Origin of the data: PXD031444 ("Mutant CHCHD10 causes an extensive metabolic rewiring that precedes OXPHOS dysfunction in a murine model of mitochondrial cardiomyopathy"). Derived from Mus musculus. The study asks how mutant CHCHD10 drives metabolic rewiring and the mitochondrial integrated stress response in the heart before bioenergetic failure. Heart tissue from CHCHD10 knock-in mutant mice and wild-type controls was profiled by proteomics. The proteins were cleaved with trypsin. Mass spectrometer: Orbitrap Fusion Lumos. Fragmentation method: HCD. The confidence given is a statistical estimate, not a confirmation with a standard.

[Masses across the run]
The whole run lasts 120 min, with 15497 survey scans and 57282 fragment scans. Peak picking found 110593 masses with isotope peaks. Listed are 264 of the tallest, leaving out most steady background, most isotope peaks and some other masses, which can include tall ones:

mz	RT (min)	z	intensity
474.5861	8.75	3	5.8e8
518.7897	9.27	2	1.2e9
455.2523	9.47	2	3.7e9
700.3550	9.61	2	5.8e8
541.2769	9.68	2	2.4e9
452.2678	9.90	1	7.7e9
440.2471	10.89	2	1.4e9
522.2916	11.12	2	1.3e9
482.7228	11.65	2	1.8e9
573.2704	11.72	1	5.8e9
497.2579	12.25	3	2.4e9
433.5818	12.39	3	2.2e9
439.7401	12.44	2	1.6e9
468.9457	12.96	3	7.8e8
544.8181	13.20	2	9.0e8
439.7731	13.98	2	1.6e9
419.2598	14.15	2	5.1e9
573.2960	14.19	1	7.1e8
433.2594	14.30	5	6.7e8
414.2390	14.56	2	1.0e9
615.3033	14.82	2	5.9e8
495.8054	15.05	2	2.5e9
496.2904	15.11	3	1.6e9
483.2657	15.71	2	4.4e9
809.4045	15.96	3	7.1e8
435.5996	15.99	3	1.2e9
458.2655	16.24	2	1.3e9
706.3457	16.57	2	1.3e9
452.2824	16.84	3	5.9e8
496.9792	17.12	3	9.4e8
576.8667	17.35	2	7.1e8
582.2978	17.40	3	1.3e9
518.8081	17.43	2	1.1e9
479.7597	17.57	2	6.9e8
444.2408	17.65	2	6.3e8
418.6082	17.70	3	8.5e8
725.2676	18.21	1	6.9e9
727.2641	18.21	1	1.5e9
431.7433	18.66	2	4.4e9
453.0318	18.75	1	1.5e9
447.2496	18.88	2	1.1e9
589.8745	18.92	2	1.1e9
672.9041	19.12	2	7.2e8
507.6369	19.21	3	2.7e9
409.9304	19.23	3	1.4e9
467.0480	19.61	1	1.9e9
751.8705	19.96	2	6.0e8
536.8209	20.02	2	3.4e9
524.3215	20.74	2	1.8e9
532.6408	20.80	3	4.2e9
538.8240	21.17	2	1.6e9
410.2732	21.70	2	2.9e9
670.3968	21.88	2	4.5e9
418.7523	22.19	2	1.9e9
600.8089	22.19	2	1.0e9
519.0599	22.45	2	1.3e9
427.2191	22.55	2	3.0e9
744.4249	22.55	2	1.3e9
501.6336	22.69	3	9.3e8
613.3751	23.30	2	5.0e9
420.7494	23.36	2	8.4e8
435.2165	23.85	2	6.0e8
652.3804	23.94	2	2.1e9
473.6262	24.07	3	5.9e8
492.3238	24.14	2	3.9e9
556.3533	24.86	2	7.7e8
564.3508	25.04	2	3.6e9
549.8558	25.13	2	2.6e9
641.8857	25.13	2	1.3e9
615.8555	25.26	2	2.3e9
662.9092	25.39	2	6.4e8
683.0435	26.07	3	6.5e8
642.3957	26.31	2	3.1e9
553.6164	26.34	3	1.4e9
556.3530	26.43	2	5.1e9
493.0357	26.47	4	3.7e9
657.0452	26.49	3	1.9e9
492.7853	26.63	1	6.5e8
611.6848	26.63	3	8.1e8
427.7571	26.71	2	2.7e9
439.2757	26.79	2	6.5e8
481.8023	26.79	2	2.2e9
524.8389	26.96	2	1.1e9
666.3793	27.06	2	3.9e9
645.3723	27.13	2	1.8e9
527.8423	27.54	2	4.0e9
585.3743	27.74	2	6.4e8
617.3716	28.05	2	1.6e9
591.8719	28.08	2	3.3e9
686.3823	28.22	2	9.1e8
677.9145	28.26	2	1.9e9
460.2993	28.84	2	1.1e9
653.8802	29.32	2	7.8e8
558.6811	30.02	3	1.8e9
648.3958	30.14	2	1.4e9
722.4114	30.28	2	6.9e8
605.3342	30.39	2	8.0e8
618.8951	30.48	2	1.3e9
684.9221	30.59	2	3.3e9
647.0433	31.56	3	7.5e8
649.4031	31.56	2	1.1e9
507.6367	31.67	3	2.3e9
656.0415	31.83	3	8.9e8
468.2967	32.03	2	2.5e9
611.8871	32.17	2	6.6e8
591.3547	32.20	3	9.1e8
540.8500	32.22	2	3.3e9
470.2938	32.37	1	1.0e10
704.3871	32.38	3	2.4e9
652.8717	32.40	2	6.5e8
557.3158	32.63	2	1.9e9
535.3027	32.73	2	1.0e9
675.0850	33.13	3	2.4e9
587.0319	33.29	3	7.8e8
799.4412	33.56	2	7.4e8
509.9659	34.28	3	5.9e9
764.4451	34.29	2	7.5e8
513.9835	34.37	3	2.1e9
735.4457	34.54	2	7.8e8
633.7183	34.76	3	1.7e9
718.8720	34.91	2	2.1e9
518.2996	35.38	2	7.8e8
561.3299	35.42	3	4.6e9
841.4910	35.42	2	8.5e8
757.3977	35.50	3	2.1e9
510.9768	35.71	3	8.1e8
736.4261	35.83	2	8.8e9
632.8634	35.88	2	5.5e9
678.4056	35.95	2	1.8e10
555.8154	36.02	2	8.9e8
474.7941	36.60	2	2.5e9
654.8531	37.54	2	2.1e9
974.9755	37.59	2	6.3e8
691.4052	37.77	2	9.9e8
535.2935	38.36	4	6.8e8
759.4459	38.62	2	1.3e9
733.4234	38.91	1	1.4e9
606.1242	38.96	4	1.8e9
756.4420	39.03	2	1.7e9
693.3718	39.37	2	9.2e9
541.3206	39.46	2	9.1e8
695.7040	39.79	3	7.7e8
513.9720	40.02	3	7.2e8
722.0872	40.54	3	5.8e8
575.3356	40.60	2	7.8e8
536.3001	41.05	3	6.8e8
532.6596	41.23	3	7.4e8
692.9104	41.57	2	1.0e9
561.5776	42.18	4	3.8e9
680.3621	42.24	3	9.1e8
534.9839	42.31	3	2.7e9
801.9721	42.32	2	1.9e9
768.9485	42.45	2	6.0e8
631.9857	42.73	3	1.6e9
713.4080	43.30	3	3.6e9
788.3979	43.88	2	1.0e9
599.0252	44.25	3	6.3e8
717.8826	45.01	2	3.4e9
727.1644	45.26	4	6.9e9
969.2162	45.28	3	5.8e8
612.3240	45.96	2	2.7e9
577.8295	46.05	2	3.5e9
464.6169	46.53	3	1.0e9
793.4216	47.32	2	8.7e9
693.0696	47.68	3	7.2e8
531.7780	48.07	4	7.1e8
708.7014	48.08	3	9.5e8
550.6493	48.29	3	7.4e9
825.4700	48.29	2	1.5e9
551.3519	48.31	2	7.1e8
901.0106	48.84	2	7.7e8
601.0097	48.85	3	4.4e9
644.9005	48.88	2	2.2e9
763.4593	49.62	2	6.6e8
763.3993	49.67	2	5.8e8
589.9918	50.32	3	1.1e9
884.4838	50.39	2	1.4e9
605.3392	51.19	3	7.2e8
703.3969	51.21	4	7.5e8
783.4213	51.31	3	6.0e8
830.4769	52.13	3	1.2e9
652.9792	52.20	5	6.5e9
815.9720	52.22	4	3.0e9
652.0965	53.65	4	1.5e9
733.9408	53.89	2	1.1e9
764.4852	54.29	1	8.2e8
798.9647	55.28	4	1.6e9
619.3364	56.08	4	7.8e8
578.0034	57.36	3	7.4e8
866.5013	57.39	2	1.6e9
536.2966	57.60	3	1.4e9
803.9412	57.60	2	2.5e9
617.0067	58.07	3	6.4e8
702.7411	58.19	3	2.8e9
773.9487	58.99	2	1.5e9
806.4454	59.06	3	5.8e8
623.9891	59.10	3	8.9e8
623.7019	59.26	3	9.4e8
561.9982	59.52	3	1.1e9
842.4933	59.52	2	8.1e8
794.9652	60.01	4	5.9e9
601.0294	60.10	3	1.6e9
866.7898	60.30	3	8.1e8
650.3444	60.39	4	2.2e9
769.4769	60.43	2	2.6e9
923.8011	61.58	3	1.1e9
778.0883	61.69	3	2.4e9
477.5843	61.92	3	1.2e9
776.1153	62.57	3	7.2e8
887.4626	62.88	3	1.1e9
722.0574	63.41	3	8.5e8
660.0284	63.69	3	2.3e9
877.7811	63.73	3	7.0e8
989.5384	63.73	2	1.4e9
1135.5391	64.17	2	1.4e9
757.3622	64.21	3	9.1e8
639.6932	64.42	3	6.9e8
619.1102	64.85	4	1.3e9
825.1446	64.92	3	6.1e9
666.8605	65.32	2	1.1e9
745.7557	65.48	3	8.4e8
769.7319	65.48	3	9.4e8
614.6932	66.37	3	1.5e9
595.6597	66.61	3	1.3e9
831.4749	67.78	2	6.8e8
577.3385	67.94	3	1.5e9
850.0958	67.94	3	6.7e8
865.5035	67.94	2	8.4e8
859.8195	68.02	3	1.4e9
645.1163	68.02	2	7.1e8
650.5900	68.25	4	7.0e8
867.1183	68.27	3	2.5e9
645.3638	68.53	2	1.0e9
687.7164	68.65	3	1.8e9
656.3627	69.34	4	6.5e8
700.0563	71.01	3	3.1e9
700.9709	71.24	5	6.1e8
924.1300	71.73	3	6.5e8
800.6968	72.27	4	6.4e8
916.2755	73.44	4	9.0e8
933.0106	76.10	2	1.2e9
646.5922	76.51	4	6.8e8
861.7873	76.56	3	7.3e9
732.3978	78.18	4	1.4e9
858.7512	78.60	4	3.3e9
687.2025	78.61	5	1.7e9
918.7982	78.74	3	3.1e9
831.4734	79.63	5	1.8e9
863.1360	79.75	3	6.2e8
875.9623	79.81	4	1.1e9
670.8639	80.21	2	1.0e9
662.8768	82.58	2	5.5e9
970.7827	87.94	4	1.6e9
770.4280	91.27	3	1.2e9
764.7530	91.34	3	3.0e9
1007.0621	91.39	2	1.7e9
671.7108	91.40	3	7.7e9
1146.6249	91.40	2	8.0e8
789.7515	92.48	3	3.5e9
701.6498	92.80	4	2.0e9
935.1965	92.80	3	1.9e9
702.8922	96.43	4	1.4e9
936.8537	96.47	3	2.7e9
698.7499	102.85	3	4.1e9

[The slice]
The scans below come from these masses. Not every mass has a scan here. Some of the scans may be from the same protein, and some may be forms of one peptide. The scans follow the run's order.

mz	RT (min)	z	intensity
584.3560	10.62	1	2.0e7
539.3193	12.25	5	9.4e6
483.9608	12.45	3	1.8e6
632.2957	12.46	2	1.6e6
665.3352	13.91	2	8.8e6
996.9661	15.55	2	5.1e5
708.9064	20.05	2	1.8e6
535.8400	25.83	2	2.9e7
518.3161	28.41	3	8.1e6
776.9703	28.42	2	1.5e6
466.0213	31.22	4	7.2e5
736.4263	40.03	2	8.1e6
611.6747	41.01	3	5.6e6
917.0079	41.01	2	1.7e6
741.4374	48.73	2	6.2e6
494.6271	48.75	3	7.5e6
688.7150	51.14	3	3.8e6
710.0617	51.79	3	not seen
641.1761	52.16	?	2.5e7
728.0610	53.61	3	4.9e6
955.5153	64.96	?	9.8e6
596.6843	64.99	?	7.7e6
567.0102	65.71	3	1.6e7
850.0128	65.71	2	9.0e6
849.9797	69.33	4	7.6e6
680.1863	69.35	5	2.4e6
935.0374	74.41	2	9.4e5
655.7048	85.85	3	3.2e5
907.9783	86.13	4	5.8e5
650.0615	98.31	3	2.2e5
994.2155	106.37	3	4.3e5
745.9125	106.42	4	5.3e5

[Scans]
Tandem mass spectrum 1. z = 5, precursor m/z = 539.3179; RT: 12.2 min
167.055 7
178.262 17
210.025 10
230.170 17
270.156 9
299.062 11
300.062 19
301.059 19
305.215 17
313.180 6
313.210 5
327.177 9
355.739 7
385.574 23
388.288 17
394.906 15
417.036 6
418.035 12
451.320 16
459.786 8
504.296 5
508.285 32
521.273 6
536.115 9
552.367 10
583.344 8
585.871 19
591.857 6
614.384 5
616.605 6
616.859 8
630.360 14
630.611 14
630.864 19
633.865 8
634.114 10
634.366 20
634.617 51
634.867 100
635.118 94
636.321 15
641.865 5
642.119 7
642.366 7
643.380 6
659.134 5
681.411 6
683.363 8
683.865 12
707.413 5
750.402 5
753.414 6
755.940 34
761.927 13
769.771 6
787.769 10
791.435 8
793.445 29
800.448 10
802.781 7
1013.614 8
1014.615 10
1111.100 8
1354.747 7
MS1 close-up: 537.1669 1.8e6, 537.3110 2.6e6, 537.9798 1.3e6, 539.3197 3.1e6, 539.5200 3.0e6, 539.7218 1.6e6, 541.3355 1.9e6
Candidate sequences:
1. RRPENPK[+304.2071]PQDGK[+304.2071]ETK[+304.2071], probability 99%
Source protein: Y-box-binding protein 1 (Ybx1, P62960)
Assigned peaks:
m/z 270.16: b4^2
m/z 305.22: intact tag
m/z 313.21: b2
m/z 327.18: b5^2
m/z 394.91: b7^3
m/z 451.32: y1
m/z 504.30: y8^3
m/z 508.29: b10^3
m/z 552.37: y2
m/z 583.34: b7-NH3^2
m/z 585.87: y5^2
m/z 591.86: b7^2
m/z 634.87: y6-NH3^2
m/z 636.32: b5-NH3
m/z 643.38: y6^2
m/z 681.41: y3
m/z 707.41: y7^2
m/z 750.40: b6
m/z 753.41: b10-NH3^2
m/z 755.94: y8^2
m/z 761.93: b10^2

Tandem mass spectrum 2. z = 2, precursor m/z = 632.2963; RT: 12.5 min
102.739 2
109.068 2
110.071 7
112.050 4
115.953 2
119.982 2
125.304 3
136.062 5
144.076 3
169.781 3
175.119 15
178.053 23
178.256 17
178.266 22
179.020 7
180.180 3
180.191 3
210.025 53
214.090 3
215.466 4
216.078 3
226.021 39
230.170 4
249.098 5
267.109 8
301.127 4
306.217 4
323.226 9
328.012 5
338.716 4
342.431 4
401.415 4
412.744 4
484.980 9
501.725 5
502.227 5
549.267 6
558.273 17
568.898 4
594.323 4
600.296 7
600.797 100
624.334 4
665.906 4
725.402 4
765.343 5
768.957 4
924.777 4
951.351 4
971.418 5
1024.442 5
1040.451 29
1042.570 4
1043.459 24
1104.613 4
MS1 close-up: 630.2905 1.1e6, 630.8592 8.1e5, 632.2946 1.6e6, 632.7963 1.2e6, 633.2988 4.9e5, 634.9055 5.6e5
Candidate sequences: unidentified

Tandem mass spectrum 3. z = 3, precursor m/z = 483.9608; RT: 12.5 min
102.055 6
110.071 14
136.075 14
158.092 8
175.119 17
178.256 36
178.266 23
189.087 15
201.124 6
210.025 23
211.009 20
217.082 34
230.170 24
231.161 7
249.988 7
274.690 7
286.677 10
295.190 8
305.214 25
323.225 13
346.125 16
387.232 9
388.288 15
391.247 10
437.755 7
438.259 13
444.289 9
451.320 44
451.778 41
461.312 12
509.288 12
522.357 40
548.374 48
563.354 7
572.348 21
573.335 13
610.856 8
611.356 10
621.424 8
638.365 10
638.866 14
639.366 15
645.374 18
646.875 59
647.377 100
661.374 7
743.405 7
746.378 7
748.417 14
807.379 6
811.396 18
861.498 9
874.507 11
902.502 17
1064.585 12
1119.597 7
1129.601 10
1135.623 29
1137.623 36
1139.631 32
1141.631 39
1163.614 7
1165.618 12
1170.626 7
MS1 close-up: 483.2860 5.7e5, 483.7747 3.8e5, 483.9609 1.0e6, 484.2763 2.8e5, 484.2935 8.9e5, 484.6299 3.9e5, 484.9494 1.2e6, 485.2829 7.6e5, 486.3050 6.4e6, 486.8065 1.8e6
Candidate sequences:
1. [+304.2071]-RQPSEPK[+304.2071], probability 99%
Source protein: Ras-related protein Rab-22A (Rab22a, P35285)
Assigned peaks:
m/z 102.06: imm. E
m/z 231.16: b1^2
m/z 274.69: y2^2
m/z 286.68: b2-NH3^2
m/z 295.19: b2^2
m/z 305.21: intact tag
m/z 387.23: b4^2
m/z 451.32: y1
m/z 461.31: b1
m/z 548.37: y2
m/z 572.35: b2-NH3
m/z 861.50: y5
m/z 874.51: a5
m/z 902.50: b5

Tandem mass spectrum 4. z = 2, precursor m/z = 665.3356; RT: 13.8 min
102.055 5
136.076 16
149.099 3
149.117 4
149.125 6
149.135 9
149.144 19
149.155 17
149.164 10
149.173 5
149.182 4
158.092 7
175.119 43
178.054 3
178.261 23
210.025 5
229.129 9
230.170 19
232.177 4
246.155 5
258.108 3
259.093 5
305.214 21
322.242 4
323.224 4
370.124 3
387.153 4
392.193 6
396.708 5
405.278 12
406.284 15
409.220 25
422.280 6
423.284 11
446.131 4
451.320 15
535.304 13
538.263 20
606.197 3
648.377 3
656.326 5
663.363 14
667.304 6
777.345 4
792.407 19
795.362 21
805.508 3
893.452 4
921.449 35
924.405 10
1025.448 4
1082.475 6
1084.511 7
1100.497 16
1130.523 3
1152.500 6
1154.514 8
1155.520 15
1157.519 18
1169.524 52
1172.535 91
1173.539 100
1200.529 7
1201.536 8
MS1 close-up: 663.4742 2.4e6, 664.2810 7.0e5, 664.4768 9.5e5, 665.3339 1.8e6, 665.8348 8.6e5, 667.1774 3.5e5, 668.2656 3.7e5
Candidate sequences:
1. [+304.2071]-TEQEEYAR, probability 99%
Source protein: Threonine--tRNA ligase, mitochondrial (Tars2, Q3UQ84)
Assigned peaks:
m/z 102.06: imm. E
m/z 136.08: imm. Y
m/z 158.09: y1-NH3
m/z 175.12: y1
m/z 229.13: y2-NH3
m/z 246.16: y2
m/z 305.21: intact tag
m/z 387.15: int. EQE
m/z 392.19: y3-NH3
m/z 409.22: y3
m/z 535.30: b2
m/z 538.26: y4
m/z 656.33: precursor-H2O^2
m/z 663.36: b3
m/z 667.30: y5
m/z 777.35: y6-H2O
m/z 792.41: b4
m/z 795.36: y6
m/z 893.45: a5
m/z 921.45: b5
m/z 924.41: y7
m/z 1084.51: b6

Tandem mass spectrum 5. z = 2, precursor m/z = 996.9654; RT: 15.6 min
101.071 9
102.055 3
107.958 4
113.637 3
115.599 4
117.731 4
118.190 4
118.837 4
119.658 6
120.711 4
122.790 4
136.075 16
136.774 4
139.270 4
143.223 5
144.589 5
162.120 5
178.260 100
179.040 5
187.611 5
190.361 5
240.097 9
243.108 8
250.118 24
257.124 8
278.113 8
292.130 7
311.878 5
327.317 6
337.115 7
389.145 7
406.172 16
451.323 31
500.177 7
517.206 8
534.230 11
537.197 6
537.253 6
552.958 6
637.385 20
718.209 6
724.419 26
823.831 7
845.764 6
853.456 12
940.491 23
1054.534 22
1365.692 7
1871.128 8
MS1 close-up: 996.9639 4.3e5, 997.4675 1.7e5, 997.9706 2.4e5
Candidate sequences:
1. NYQQNYQNSESGEK[+304.2071], probability 99%
Source protein: Y-box-binding protein 1 (Ybx1, P62960)
Assigned peaks:
m/z 101.07: imm. Q
m/z 102.06: imm. E
m/z 136.08: imm. Y
m/z 243.11: int. QN
m/z 250.12: a2
m/z 257.12: int. QQ
m/z 278.11: b2
m/z 292.13: int. YQ
m/z 389.15: b3-NH3
m/z 406.17: b3
m/z 451.32: y1
m/z 517.21: b4-NH3
m/z 534.23: b4
m/z 637.39: y3
m/z 724.42: y4
m/z 853.46: y5
m/z 940.49: y6
m/z 1054.53: y7

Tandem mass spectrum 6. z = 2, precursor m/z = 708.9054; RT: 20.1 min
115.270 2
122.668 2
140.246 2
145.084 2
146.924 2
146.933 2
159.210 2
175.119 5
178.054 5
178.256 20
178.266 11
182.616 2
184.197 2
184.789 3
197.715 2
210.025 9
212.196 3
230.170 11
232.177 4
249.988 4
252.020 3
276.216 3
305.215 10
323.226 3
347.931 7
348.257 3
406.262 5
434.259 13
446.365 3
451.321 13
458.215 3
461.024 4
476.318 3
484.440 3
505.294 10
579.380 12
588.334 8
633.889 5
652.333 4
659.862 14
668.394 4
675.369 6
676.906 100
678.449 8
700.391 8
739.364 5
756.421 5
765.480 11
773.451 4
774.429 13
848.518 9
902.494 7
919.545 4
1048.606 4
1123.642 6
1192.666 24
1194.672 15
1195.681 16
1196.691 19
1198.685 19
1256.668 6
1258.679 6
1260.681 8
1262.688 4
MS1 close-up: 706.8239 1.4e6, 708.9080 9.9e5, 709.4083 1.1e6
Candidate sequences:
1. [+304.2071]-EAM[+15.9949]SVQK[+304.2071], probability 99%
Source protein: NADP-dependent malic enzyme, mitochondrial (Me3, Q8BMF3)
Assigned peaks:
m/z 305.22: intact tag
m/z 406.26: a1
m/z 434.26: b1
m/z 451.32: y1
m/z 505.29: b2
m/z 579.38: y2
m/z 588.33: b3-CH4SO
m/z 652.33: b3
m/z 675.37: b4-CH4SO
m/z 676.91: precursor-CH4SO^2
m/z 678.45: y3
m/z 700.39: precursor-NH3^2
m/z 739.36: b4
m/z 765.48: y4
m/z 774.43: b5-CH4SO
m/z 848.52: y5-CH4SO
m/z 902.49: b6-CH4SO

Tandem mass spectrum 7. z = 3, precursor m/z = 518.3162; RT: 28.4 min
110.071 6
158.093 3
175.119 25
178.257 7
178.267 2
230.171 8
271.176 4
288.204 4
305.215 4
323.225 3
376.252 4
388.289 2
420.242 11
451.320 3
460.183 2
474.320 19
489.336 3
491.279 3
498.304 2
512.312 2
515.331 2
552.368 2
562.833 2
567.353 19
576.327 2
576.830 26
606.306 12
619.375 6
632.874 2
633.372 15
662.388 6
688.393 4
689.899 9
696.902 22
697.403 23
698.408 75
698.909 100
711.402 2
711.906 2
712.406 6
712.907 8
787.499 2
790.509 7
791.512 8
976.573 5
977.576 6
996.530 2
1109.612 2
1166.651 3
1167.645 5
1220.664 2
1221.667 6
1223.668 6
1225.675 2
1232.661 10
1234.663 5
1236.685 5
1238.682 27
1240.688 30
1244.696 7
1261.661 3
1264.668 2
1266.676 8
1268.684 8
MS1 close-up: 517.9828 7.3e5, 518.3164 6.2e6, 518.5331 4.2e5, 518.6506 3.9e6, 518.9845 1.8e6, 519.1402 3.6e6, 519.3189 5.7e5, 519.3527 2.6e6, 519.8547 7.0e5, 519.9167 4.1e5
Candidate sequences:
1. [+304.2071]-DADK[+304.2071]NIIR, probability 99%
Source protein: Isoleucine--tRNA ligase, cytoplasmic (Iars1, Q8BU30)
Assigned peaks:
m/z 158.09: y1-NH3
m/z 175.12: y1
m/z 271.18: y2-NH3
m/z 288.20: y2
m/z 305.22: intact tag
m/z 420.24: b1
m/z 474.32: y5^2
m/z 491.28: b2
m/z 498.30: y4-NH3
m/z 512.31: precursor-H2O^3
m/z 515.33: y4
m/z 567.35: y7^2
m/z 576.83: b5^2
m/z 606.31: b3
m/z 619.38: int. ADK[+304.2071]
m/z 633.37: b6^2

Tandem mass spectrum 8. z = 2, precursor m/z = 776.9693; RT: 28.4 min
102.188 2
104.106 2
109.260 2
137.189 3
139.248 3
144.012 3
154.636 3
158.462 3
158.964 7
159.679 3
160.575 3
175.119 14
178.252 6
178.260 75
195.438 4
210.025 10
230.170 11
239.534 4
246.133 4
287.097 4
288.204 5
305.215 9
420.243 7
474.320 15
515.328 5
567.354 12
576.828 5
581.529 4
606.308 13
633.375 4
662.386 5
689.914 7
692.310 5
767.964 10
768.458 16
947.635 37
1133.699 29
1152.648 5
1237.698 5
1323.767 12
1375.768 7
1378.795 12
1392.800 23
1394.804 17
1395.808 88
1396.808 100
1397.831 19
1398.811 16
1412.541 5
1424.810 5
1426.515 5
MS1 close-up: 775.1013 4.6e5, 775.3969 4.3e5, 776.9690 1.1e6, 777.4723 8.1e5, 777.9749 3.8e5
Same neutral mass as scan 7, at another charge and at about the same time. Recurring here: scan 7's b3, b5^2, b6^2, y1, y2, y4, y5^2 and y7^2.
Candidate sequences:
1. [+304.2071]-DADK[+304.2071]NIIR, probability 99%
Source protein: Isoleucine--tRNA ligase, cytoplasmic (Iars1, Q8BU30)
Assigned peaks:
m/z 175.12: y1
m/z 288.20: y2
m/z 305.22: intact tag
m/z 420.24: b1
m/z 474.32: y5^2
m/z 515.33: y4
m/z 567.35: y7^2
m/z 576.83: b5^2
m/z 606.31: b3
m/z 633.38: b6^2
m/z 689.91: b7^2
m/z 767.96: precursor-H2O^2
m/z 768.46: precursor-NH3^2
m/z 947.64: y5
m/z 1133.70: y7
m/z 1152.65: b5

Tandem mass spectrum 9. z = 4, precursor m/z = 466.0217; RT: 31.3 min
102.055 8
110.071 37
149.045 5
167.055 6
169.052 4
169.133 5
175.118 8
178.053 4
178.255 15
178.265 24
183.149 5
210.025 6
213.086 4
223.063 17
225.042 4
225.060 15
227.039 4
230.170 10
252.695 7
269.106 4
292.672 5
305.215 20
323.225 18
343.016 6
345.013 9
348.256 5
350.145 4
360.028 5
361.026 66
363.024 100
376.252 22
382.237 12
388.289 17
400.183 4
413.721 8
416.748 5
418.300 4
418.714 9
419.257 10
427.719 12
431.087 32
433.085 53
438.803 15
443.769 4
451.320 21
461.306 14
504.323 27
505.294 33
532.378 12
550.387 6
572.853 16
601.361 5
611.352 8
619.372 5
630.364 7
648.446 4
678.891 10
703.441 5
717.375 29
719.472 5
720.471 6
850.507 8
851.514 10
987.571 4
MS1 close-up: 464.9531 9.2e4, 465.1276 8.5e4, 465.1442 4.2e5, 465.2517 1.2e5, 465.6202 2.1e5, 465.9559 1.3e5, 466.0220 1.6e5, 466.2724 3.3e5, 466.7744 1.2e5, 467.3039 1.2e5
Candidate sequences:
1. [+304.2071]-AEPDHMVLGK[+304.2071]R, probability 99%
Source protein: Isoleucine--tRNA ligase, cytoplasmic (Iars1, Q8BU30)
Assigned peaks:
m/z 102.06: imm. E
m/z 110.07: imm. H
m/z 175.12: y1
m/z 305.22: intact tag
m/z 348.26: a1
m/z 350.15: int. PDH
m/z 376.25: b1
m/z 382.24: y7^3
m/z 418.71: b5-H2O^2
m/z 427.72: b5^2
m/z 438.80: y5^2
m/z 504.32: y6^2
m/z 505.29: b2
m/z 572.85: y7^2
m/z 630.36: y8^2
m/z 678.89: y9^2
m/z 717.38: b4

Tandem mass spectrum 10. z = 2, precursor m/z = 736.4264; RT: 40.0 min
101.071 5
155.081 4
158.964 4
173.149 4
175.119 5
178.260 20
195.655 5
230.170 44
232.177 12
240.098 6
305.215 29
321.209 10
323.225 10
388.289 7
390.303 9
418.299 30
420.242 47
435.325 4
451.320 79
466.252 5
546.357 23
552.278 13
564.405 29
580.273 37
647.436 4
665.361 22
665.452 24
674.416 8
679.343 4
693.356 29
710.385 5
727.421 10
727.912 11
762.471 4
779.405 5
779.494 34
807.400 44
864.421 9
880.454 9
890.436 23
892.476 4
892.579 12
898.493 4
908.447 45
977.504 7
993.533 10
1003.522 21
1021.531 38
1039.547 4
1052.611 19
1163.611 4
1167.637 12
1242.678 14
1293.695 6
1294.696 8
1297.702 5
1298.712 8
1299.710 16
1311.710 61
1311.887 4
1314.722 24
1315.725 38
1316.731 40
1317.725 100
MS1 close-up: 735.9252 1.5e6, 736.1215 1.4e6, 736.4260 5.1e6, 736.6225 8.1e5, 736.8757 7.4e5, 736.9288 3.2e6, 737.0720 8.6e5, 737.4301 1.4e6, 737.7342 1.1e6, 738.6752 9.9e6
Candidate sequences:
1. [+304.2071]-DC[+57.0215]INTIK[+304.2071], probability 99%
Source protein: Mitochondrial outer membrane protein SLC25A46 (Slc25a46, Q9CQS4)
Assigned peaks:
m/z 305.22: intact tag
m/z 420.24: b1
m/z 451.32: y1
m/z 552.28: a2
m/z 564.41: y2
m/z 580.27: b2
m/z 647.44: y3-H2O
m/z 665.36: a3
m/z 665.45: y3
m/z 693.36: b3
m/z 727.42: precursor-H2O^2
m/z 727.91: precursor-NH3^2
m/z 762.47: y4-NH3
m/z 779.41: a4
m/z 779.49: y4
m/z 807.40: b4
m/z 880.45: a5
m/z 890.44: b5-H2O
m/z 892.58: y5
m/z 908.45: b5
m/z 993.53: a6
m/z 1003.52: b6-H2O
m/z 1021.53: b6
m/z 1052.61: y6

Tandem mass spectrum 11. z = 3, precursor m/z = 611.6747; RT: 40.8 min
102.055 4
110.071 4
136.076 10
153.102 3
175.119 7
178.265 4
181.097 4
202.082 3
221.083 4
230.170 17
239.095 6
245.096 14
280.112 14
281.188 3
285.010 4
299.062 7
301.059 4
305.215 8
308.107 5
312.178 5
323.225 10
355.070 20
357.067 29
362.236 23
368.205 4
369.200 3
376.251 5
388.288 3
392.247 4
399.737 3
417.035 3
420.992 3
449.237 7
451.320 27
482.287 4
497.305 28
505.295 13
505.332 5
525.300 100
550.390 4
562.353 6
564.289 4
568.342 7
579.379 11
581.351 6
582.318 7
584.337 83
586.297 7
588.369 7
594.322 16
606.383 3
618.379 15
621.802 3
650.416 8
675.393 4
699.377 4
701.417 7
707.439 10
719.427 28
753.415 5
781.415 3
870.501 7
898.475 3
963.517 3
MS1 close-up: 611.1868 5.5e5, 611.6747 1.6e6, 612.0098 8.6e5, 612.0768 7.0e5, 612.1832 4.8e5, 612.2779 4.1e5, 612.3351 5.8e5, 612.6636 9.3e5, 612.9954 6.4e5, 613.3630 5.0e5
Candidate sequences:
1. [+304.2071]-AEITPM[+15.9949]YGAQK[+304.2071], probability 99%
Source protein: Growth hormone-inducible transmembrane protein (Ghitm, Q91VC9)
Assigned peaks:
m/z 102.06: imm. E
m/z 136.08: imm. Y
m/z 305.22: intact tag
m/z 376.25: b1
m/z 451.32: y1
m/z 505.30: b2
m/z 562.35: y2-NH3
m/z 579.38: y2
m/z 618.38: b3
m/z 650.42: y3
m/z 701.42: b4-H2O
m/z 707.44: y4
m/z 719.43: b4
m/z 870.50: y5
m/z 963.52: b6

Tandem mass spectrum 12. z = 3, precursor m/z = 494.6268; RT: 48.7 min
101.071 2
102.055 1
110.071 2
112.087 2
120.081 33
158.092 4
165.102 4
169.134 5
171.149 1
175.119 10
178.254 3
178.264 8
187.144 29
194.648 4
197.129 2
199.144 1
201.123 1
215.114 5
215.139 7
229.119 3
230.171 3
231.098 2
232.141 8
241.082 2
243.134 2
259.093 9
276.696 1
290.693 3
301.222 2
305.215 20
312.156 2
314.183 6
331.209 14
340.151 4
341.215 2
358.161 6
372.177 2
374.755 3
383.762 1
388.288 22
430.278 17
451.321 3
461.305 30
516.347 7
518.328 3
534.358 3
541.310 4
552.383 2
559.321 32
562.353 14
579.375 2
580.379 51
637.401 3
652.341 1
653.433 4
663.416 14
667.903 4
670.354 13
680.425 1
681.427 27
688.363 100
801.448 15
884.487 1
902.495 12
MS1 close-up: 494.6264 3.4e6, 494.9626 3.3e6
Candidate sequences:
1. FK[+304.2071]TIEEVVGR, probability 99%
Source protein: Aldehyde dehydrogenase, mitochondrial (Aldh2, P47738)
Assigned peaks:
m/z 102.06: imm. E
m/z 112.09: imm. R-NH3
m/z 120.08: imm. F
m/z 158.09: y1-NH3
m/z 171.15: int. VV-CO
m/z 175.12: y1
m/z 187.14: int. TI-CO
m/z 197.13: int. TI-H2O
m/z 199.14: int. VV
m/z 201.12: int. EV-CO
m/z 215.11: y2-NH3
m/z 215.14: int. TI
m/z 229.12: int. EV
m/z 231.10: int. EE-CO
m/z 232.14: y2
m/z 241.08: int. EE-H2O
m/z 243.13: int. IE
m/z 259.09: int. EE
m/z 290.69: b2^2
m/z 305.22: intact tag
m/z 314.18: y3-NH3
m/z 331.21: y3
m/z 340.15: int. EEV-H2O
m/z 341.22: b3^2
m/z 358.16: int. EEV
m/z 372.18: int. IEE
m/z 430.28: y4
m/z 516.35: int. K[+304.2071]T-H2O
m/z 534.36: int. K[+304.2071]T
m/z 541.31: y5-H2O
m/z 552.38: a2
m/z 559.32: y5
m/z 580.38: b2
m/z 653.43: a3
m/z 663.42: b3-H2O
m/z 667.90: y9^2
m/z 670.35: y6-H2O
m/z 681.43: b3
m/z 688.36: y6
m/z 801.45: y7
m/z 884.49: y8-H2O
m/z 902.50: y8

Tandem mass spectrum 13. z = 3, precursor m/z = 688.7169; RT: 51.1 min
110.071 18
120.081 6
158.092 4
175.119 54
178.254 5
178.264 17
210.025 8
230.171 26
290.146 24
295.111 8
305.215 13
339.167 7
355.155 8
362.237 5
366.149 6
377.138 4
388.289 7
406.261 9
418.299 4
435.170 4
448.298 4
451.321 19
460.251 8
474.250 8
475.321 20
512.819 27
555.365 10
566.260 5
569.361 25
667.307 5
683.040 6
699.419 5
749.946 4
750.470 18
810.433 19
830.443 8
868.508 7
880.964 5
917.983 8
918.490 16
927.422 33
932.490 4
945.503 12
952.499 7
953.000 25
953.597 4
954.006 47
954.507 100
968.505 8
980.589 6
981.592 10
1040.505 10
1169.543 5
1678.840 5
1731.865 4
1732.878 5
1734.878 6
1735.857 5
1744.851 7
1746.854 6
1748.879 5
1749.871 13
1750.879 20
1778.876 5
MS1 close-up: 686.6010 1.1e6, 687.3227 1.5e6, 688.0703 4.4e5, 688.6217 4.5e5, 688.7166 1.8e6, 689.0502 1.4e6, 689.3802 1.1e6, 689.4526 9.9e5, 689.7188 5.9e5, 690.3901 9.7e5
Candidate sequences:
1. [+304.2071]-TGK[+304.2071]EIPYTFEDR, probability 99%
Source protein: Serine hydroxymethyltransferase, mitochondrial (Shmt2, Q9CZN7)
Assigned peaks:
m/z 120.08: imm. F
m/z 158.09: y1-NH3
m/z 175.12: y1
m/z 290.15: y2
m/z 305.22: intact tag
m/z 406.26: b1
m/z 448.30: b3^2
m/z 512.82: b4^2
m/z 566.26: y4
m/z 569.36: b5^2
m/z 667.31: y5
m/z 683.04: precursor-NH3^3
m/z 699.42: b7^2
m/z 749.95: b8^2
m/z 927.42: y7
m/z 1040.51: y8
m/z 1169.54: y9

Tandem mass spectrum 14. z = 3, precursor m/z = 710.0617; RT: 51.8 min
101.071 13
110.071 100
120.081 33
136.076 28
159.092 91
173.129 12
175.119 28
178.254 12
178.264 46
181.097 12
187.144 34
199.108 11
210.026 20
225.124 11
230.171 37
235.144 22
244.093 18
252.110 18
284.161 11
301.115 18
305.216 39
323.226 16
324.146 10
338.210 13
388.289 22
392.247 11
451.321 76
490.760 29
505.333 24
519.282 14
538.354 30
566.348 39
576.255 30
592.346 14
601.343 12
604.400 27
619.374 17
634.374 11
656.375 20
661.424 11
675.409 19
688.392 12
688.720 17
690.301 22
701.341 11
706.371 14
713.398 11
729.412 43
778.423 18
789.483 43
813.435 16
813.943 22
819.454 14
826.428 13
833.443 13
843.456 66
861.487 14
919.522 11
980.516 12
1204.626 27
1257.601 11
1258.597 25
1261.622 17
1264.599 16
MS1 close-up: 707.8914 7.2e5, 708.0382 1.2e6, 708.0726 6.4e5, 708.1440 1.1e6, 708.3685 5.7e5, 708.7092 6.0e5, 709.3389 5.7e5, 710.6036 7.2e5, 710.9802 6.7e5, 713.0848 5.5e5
Candidate sequences:
1. [+304.2071]-ITDSGQDTAFLHSK[+304.2071], probability 90%
Source protein: Zinc finger CCCH-type antiviral protein 1 (Zc3hav1, Q3UPF5)
Assigned peaks:
m/z 101.07: imm. Q
m/z 110.07: imm. H
m/z 120.08: imm. F
m/z 305.22: intact tag
m/z 338.21: y3^2
m/z 451.32: y1
m/z 538.35: y2
m/z 634.37: b3
m/z 675.41: y3
m/z 778.42: b5

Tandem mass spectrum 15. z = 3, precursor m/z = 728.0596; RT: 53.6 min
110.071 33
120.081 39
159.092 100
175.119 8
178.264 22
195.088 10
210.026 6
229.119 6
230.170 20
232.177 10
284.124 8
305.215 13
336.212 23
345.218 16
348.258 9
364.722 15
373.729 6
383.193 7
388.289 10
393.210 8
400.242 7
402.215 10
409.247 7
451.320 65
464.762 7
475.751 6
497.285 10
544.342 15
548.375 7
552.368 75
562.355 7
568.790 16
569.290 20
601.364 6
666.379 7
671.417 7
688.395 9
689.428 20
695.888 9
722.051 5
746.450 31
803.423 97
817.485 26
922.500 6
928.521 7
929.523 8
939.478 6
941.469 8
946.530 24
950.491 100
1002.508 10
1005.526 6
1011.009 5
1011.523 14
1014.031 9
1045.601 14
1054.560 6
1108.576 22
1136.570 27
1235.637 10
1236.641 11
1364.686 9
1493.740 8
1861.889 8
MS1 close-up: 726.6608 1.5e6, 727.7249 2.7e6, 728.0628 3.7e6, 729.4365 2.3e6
Candidate sequences:
1. [+304.2071]-DIRQEVFRAGHAHWR, probability 90%
Source protein: Ectonucleoside triphosphate diphosphohydrolase 4 (Entpd4, Q9DBT4)
Assigned peaks:
m/z 110.07: imm. H
m/z 120.08: imm. F
m/z 159.09: imm. W
m/z 175.12: y1
m/z 305.22: intact tag
m/z 336.21: b3-H2O^2
m/z 345.22: b3^2
m/z 400.24: b4-H2O^2
m/z 409.25: b4^2
m/z 464.76: b5-H2O^2
m/z 569.29: y4
m/z 666.38: b8-NH3^2
m/z 671.42: b3-H2O
m/z 689.43: b3
m/z 722.05: precursor-H2O^3
m/z 817.49: b4
m/z 928.52: b5-H2O
m/z 946.53: b5
m/z 1045.60: b6
m/z 1236.64: y10
m/z 1493.74: y12

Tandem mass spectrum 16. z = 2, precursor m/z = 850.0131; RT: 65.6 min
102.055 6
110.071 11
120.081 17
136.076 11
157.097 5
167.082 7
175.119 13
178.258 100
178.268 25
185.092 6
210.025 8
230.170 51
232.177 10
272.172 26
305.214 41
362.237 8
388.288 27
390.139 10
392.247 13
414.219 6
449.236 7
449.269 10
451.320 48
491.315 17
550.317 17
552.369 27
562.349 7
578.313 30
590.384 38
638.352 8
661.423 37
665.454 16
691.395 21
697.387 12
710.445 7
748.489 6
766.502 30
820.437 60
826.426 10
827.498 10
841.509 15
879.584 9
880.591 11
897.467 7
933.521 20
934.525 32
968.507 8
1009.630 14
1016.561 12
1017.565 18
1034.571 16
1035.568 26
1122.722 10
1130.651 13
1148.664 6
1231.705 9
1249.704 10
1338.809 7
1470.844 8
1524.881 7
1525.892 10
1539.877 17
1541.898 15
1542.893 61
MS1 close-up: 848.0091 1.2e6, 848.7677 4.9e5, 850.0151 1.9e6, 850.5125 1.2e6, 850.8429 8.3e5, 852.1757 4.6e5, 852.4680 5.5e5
Candidate sequences:
1. [+304.2071]-GSELEITLTK[+304.2071], probability 99%
Source protein: Isoleucine--tRNA ligase, cytoplasmic (Iars1, Q8BU30)
Assigned peaks:
m/z 102.06: imm. E
m/z 305.21: intact tag
m/z 362.24: b1
m/z 449.27: b2
m/z 451.32: y1
m/z 550.32: a3
m/z 552.37: y2
m/z 578.31: b3
m/z 665.45: y3
m/z 691.40: b4
m/z 748.49: y4-H2O
m/z 766.50: y4
m/z 820.44: b5
m/z 879.58: y5
m/z 933.52: b6
m/z 1016.56: b7-H2O
m/z 1034.57: b7

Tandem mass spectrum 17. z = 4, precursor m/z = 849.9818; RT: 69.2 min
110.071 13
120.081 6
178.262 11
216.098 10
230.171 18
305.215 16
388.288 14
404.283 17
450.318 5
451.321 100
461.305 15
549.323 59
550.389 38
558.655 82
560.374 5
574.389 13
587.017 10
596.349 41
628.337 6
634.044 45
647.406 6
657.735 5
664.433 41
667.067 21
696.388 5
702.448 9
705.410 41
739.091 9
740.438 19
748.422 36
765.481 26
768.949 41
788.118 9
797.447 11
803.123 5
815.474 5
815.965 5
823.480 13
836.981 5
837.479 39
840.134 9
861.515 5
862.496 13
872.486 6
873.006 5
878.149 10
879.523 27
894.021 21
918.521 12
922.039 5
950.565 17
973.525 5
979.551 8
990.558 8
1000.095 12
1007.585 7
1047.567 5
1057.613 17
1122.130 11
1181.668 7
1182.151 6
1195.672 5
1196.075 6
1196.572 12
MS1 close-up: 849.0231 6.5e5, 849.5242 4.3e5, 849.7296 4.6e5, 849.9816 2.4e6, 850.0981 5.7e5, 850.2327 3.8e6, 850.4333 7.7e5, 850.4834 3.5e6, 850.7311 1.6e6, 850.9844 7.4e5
Candidate sequences:
1. [+304.2071]-VGIQTDEK[+304.2071]GHILVDEFQNTNVK[+304.2071], probability 99%
Source protein: Glutathione reductase, mitochondrial (Gsr, P47791)
Assigned peaks:
m/z 110.07: imm. H
m/z 120.08: imm. F
m/z 216.10: int. NT
m/z 305.22: intact tag
m/z 404.28: b1
m/z 451.32: y1
m/z 461.31: b2
m/z 550.39: y2
m/z 558.66: b10^3
m/z 574.39: b3
m/z 596.35: b11^3
m/z 634.04: b12^3
m/z 647.41: y3-NH3
m/z 664.43: y3
m/z 667.07: b13^3
m/z 702.45: b4
m/z 705.41: b14^3
m/z 740.44: b8^2
m/z 748.42: b15^3
m/z 765.48: y4
m/z 768.95: b9^2
m/z 797.45: b16^3
m/z 837.48: b10^2
m/z 840.13: b17^3
m/z 861.52: y5-H2O
m/z 878.15: b18^3
m/z 879.52: y5
m/z 894.02: b11^2
m/z 918.52: b6
m/z 950.57: b12^2
m/z 990.56: y6-NH3
m/z 1000.10: b13^2
m/z 1007.59: y6
m/z 1047.57: b7
m/z 1057.61: b14^2
m/z 1122.13: b15^2
m/z 1195.67: b16^2

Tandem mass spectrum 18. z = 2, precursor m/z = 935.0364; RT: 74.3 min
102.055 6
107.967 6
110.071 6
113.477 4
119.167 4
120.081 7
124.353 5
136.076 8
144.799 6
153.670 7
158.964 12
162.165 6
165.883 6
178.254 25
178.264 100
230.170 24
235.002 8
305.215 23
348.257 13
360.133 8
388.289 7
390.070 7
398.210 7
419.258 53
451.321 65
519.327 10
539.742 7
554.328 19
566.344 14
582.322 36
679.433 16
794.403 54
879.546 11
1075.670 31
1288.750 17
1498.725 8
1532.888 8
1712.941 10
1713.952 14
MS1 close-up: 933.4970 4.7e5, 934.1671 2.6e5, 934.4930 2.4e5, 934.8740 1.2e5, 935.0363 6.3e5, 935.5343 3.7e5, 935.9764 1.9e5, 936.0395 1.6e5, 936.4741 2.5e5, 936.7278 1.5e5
Candidate sequences:
1. [+304.2071]-NYPDPVSIIDK[+304.2071], probability 99%
Source protein: Isoleucine--tRNA ligase, cytoplasmic (Iars1, Q8BU30)
Assigned peaks:
m/z 136.08: imm. Y
m/z 305.22: intact tag
m/z 419.26: b1
m/z 451.32: y1
m/z 554.33: a2
m/z 566.34: y2
m/z 582.32: b2
m/z 679.43: y3
m/z 794.40: b4
m/z 879.55: y5
m/z 1075.67: y7

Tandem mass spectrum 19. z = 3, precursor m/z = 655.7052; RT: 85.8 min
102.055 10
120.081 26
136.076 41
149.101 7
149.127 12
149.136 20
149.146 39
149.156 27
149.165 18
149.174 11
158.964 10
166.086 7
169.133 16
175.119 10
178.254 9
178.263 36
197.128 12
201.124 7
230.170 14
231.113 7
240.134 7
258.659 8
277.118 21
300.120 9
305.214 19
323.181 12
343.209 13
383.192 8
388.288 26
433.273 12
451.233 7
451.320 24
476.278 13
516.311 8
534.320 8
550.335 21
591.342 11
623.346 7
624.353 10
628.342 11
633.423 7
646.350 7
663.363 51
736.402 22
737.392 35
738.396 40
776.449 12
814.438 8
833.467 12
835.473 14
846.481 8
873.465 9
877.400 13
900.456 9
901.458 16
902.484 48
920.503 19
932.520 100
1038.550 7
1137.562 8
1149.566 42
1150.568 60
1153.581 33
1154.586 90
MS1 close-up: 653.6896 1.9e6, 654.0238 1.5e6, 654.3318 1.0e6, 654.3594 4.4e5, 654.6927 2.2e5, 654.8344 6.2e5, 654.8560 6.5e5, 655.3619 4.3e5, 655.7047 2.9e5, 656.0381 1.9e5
Candidate sequences:
1. [+304.2071]-QTELGSLPVADVLYR, probability 99%
Source protein: HECT domain E3 ubiquitin protein ligase 4 (Hectd4, E9Q2E4)
Assigned peaks:
m/z 102.06: imm. E
m/z 136.08: imm. Y
m/z 175.12: y1
m/z 305.21: intact tag
m/z 383.19: int. PVAD
m/z 433.27: b1
m/z 516.31: b2-H2O
m/z 534.32: b2
m/z 550.34: y4
m/z 663.36: b3
m/z 736.40: y6
m/z 776.45: b4
m/z 833.47: b5
m/z 835.47: y7
m/z 902.48: b6-H2O
m/z 920.50: b6
m/z 932.52: y8

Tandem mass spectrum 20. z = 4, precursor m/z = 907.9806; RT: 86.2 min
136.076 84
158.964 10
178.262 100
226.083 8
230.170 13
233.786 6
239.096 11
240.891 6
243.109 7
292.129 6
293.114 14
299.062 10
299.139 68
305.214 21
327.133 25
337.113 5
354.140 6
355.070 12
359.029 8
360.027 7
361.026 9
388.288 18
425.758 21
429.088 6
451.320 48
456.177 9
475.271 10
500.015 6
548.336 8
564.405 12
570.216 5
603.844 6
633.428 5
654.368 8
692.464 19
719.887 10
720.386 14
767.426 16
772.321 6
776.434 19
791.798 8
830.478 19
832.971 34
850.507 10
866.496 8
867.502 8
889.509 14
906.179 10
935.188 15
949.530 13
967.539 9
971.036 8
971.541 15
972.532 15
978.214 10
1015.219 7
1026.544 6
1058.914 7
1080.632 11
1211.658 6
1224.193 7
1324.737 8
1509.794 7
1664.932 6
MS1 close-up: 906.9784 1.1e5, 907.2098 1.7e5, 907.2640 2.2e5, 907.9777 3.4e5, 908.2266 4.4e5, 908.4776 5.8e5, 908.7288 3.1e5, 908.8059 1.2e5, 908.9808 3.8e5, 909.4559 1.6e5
Candidate sequences:
1. YYENQQSDLDK[+304.2071]YIILMTLQDRNEK[+304.2071], probability 99%
Source protein: NADP-dependent malic enzyme, mitochondrial (Me3, Q8BMF3)
Assigned peaks:
m/z 136.08: imm. Y
m/z 243.11: int. NQ
m/z 293.11: int. YE
m/z 299.14: a2
m/z 305.21: intact tag
m/z 327.13: b2
m/z 425.76: y4^2
m/z 451.32: y1
m/z 456.18: b3
m/z 548.34: int. DK[+304.2071]
m/z 570.22: b4
m/z 603.84: y7^2
m/z 654.37: y8^2
m/z 719.89: y9^2
m/z 720.39: y9^2 13C
m/z 767.43: y10-H2O^2
m/z 776.43: y10^2
m/z 791.80: y14^3
m/z 832.97: y11^2
m/z 850.51: y4
m/z 889.51: y12^2
m/z 906.18: y17^3
m/z 935.19: y18^3
m/z 971.04: y13^2
m/z 971.54: y13^2 13C
m/z 1664.93: y11

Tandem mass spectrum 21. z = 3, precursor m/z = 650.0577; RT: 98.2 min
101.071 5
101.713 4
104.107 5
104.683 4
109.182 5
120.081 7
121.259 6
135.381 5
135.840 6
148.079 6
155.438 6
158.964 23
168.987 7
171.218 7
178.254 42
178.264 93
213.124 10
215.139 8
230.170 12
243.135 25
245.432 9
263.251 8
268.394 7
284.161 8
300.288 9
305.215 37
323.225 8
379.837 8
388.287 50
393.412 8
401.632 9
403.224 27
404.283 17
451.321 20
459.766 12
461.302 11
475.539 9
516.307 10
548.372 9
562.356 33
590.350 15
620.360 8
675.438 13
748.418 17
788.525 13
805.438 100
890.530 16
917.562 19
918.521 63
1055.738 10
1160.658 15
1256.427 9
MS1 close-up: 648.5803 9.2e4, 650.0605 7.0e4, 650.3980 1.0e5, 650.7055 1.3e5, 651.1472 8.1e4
Candidate sequences:
1. [+304.2071]-VSEQGLIEILE[-18.0106]K[+304.2071], probability 90%
Source protein: Programmed cell death protein 5 (Pdcd5, P56812)
Assigned peaks:
m/z 101.07: imm. Q
m/z 305.22: intact tag
m/z 404.28: b1
m/z 451.32: y1
m/z 562.36: y2
m/z 620.36: b3
m/z 675.44: y3
m/z 748.42: b4
m/z 788.53: y4
m/z 805.44: b5
m/z 890.53: a6
m/z 917.56: y5
m/z 918.52: b6
m/z 1160.66: b8

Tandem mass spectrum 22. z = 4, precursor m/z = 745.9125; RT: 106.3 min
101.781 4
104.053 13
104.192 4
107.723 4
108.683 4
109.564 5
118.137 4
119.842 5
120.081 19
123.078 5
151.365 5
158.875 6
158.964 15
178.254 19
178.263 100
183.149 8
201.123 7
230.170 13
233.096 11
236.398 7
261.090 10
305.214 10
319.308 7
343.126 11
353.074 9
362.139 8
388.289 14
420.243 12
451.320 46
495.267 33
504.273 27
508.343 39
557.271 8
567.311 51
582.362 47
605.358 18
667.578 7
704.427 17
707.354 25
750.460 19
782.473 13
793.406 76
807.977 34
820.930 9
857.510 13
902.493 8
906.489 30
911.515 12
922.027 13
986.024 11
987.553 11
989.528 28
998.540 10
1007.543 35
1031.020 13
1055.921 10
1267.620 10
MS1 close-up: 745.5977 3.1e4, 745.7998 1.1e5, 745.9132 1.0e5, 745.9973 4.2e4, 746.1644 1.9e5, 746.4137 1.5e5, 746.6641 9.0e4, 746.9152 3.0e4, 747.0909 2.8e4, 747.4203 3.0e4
Candidate sequences:
1. [+304.2071]-DFPELTMEVDGK[+304.2071]VESIMK[+304.2071], probability 99%
Source protein: V-type proton ATPase catalytic subunit A (Atp6v1a, P50516)
Assigned peaks:
m/z 104.05: imm. M
m/z 120.08: imm. F
m/z 201.12: int. SI
m/z 233.10: int. TM
m/z 261.09: int. ME
m/z 305.21: intact tag
m/z 362.14: int. TME
m/z 420.24: b1
m/z 451.32: y1
m/z 567.31: b2
m/z 582.36: y2
m/z 605.36: int. DGK[+304.2071]
m/z 704.43: int. VDGK[+304.2071]
m/z 750.46: y8^2
m/z 782.47: y4
m/z 793.41: b4
m/z 807.98: y9^2
m/z 857.51: y10^2
m/z 906.49: b5
m/z 911.52: y5
m/z 922.03: y11^2
m/z 986.02: b12^2
m/z 987.55: y12^2
m/z 989.53: b6-H2O
m/z 1007.54: b6
m/z 1267.62: b8

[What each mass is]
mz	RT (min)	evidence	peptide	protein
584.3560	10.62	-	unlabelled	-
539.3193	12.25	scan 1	RRPENPK[+304.2071]PQDGK[+304.2071]ETK[+304.2071]	Ybx1
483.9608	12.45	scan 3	[+304.2071]-RQPSEPK[+304.2071]	Rab22a
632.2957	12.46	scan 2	unlabelled	-
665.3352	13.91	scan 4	[+304.2071]-TEQEEYAR	Tars2
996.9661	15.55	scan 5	NYQQNYQNSESGEK[+304.2071]	Ybx1
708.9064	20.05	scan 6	[+304.2071]-EAM[+15.9949]SVQK[+304.2071]	Me3
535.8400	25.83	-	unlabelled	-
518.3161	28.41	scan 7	[+304.2071]-DADK[+304.2071]NIIR	Iars1
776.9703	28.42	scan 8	[+304.2071]-DADK[+304.2071]NIIR	Iars1
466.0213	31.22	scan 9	[+304.2071]-AEPDHMVLGK[+304.2071]R	Iars1
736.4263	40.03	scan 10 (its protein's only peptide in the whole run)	[+304.2071]-DC[+57.0215]INTIK[+304.2071]	Slc25a46 (rests on one peptide)
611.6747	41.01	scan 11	[+304.2071]-AEITPM[+15.9949]YGAQK[+304.2071]	Ghitm
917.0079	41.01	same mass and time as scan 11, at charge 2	[+304.2071]-AEITPM[+15.9949]YGAQK[+304.2071]	Ghitm
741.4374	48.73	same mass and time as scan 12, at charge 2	FK[+304.2071]TIEEVVGR	Aldh2
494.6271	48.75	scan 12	FK[+304.2071]TIEEVVGR	Aldh2
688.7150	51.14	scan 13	[+304.2071]-TGK[+304.2071]EIPYTFEDR	Shmt2
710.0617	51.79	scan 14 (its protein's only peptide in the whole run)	[+304.2071]-ITDSGQDTAFLHSK[+304.2071]	Zc3hav1 (rests on one peptide)
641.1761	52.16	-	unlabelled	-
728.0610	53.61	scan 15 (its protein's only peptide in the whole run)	[+304.2071]-DIRQEVFRAGHAHWR	Entpd4 (rests on one peptide)
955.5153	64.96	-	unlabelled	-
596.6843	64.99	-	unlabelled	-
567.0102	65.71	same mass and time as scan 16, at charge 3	[+304.2071]-GSELEITLTK[+304.2071]	Iars1
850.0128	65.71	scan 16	[+304.2071]-GSELEITLTK[+304.2071]	Iars1
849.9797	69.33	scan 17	[+304.2071]-VGIQTDEK[+304.2071]GHILVDEFQNTNVK[+304.2071]	Gsr
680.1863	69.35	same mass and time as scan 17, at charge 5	[+304.2071]-VGIQTDEK[+304.2071]GHILVDEFQNTNVK[+304.2071]	Gsr
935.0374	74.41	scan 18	[+304.2071]-NYPDPVSIIDK[+304.2071]	Iars1
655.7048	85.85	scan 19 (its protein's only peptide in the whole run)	[+304.2071]-QTELGSLPVADVLYR	Hectd4 (rests on one peptide)
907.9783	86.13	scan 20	YYENQQSDLDK[+304.2071]YIILMTLQDRNEK[+304.2071]	Me3
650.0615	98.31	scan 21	[+304.2071]-VSEQGLIEILE[-18.0106]K[+304.2071]	Pdcd5
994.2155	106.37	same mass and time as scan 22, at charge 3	[+304.2071]-DFPELTMEVDGK[+304.2071]VESIMK[+304.2071]	Atp6v1a
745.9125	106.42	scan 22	[+304.2071]-DFPELTMEVDGK[+304.2071]VESIMK[+304.2071]	Atp6v1a

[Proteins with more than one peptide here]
- Scans 1 and 5: 2 peptides of Y-box-binding protein 1 (Ybx1, P62960). These scans cover residues 155-168 and 288-302 of its 322 residues.
- Scans 6 and 20: 2 peptides of NADP-dependent malic enzyme, mitochondrial (Me3, Q8BMF3). These scans cover residues 96-119 and 597-603 of its 604 residues.
- Scans 7, 8, 9, 16 and 18: 4 peptides of Isoleucine--tRNA ligase, cytoplasmic (Iars1, Q8BU30). These scans cover residues 372-379, 607-617, 894-904 and 1062-1071 of its 1262 residues.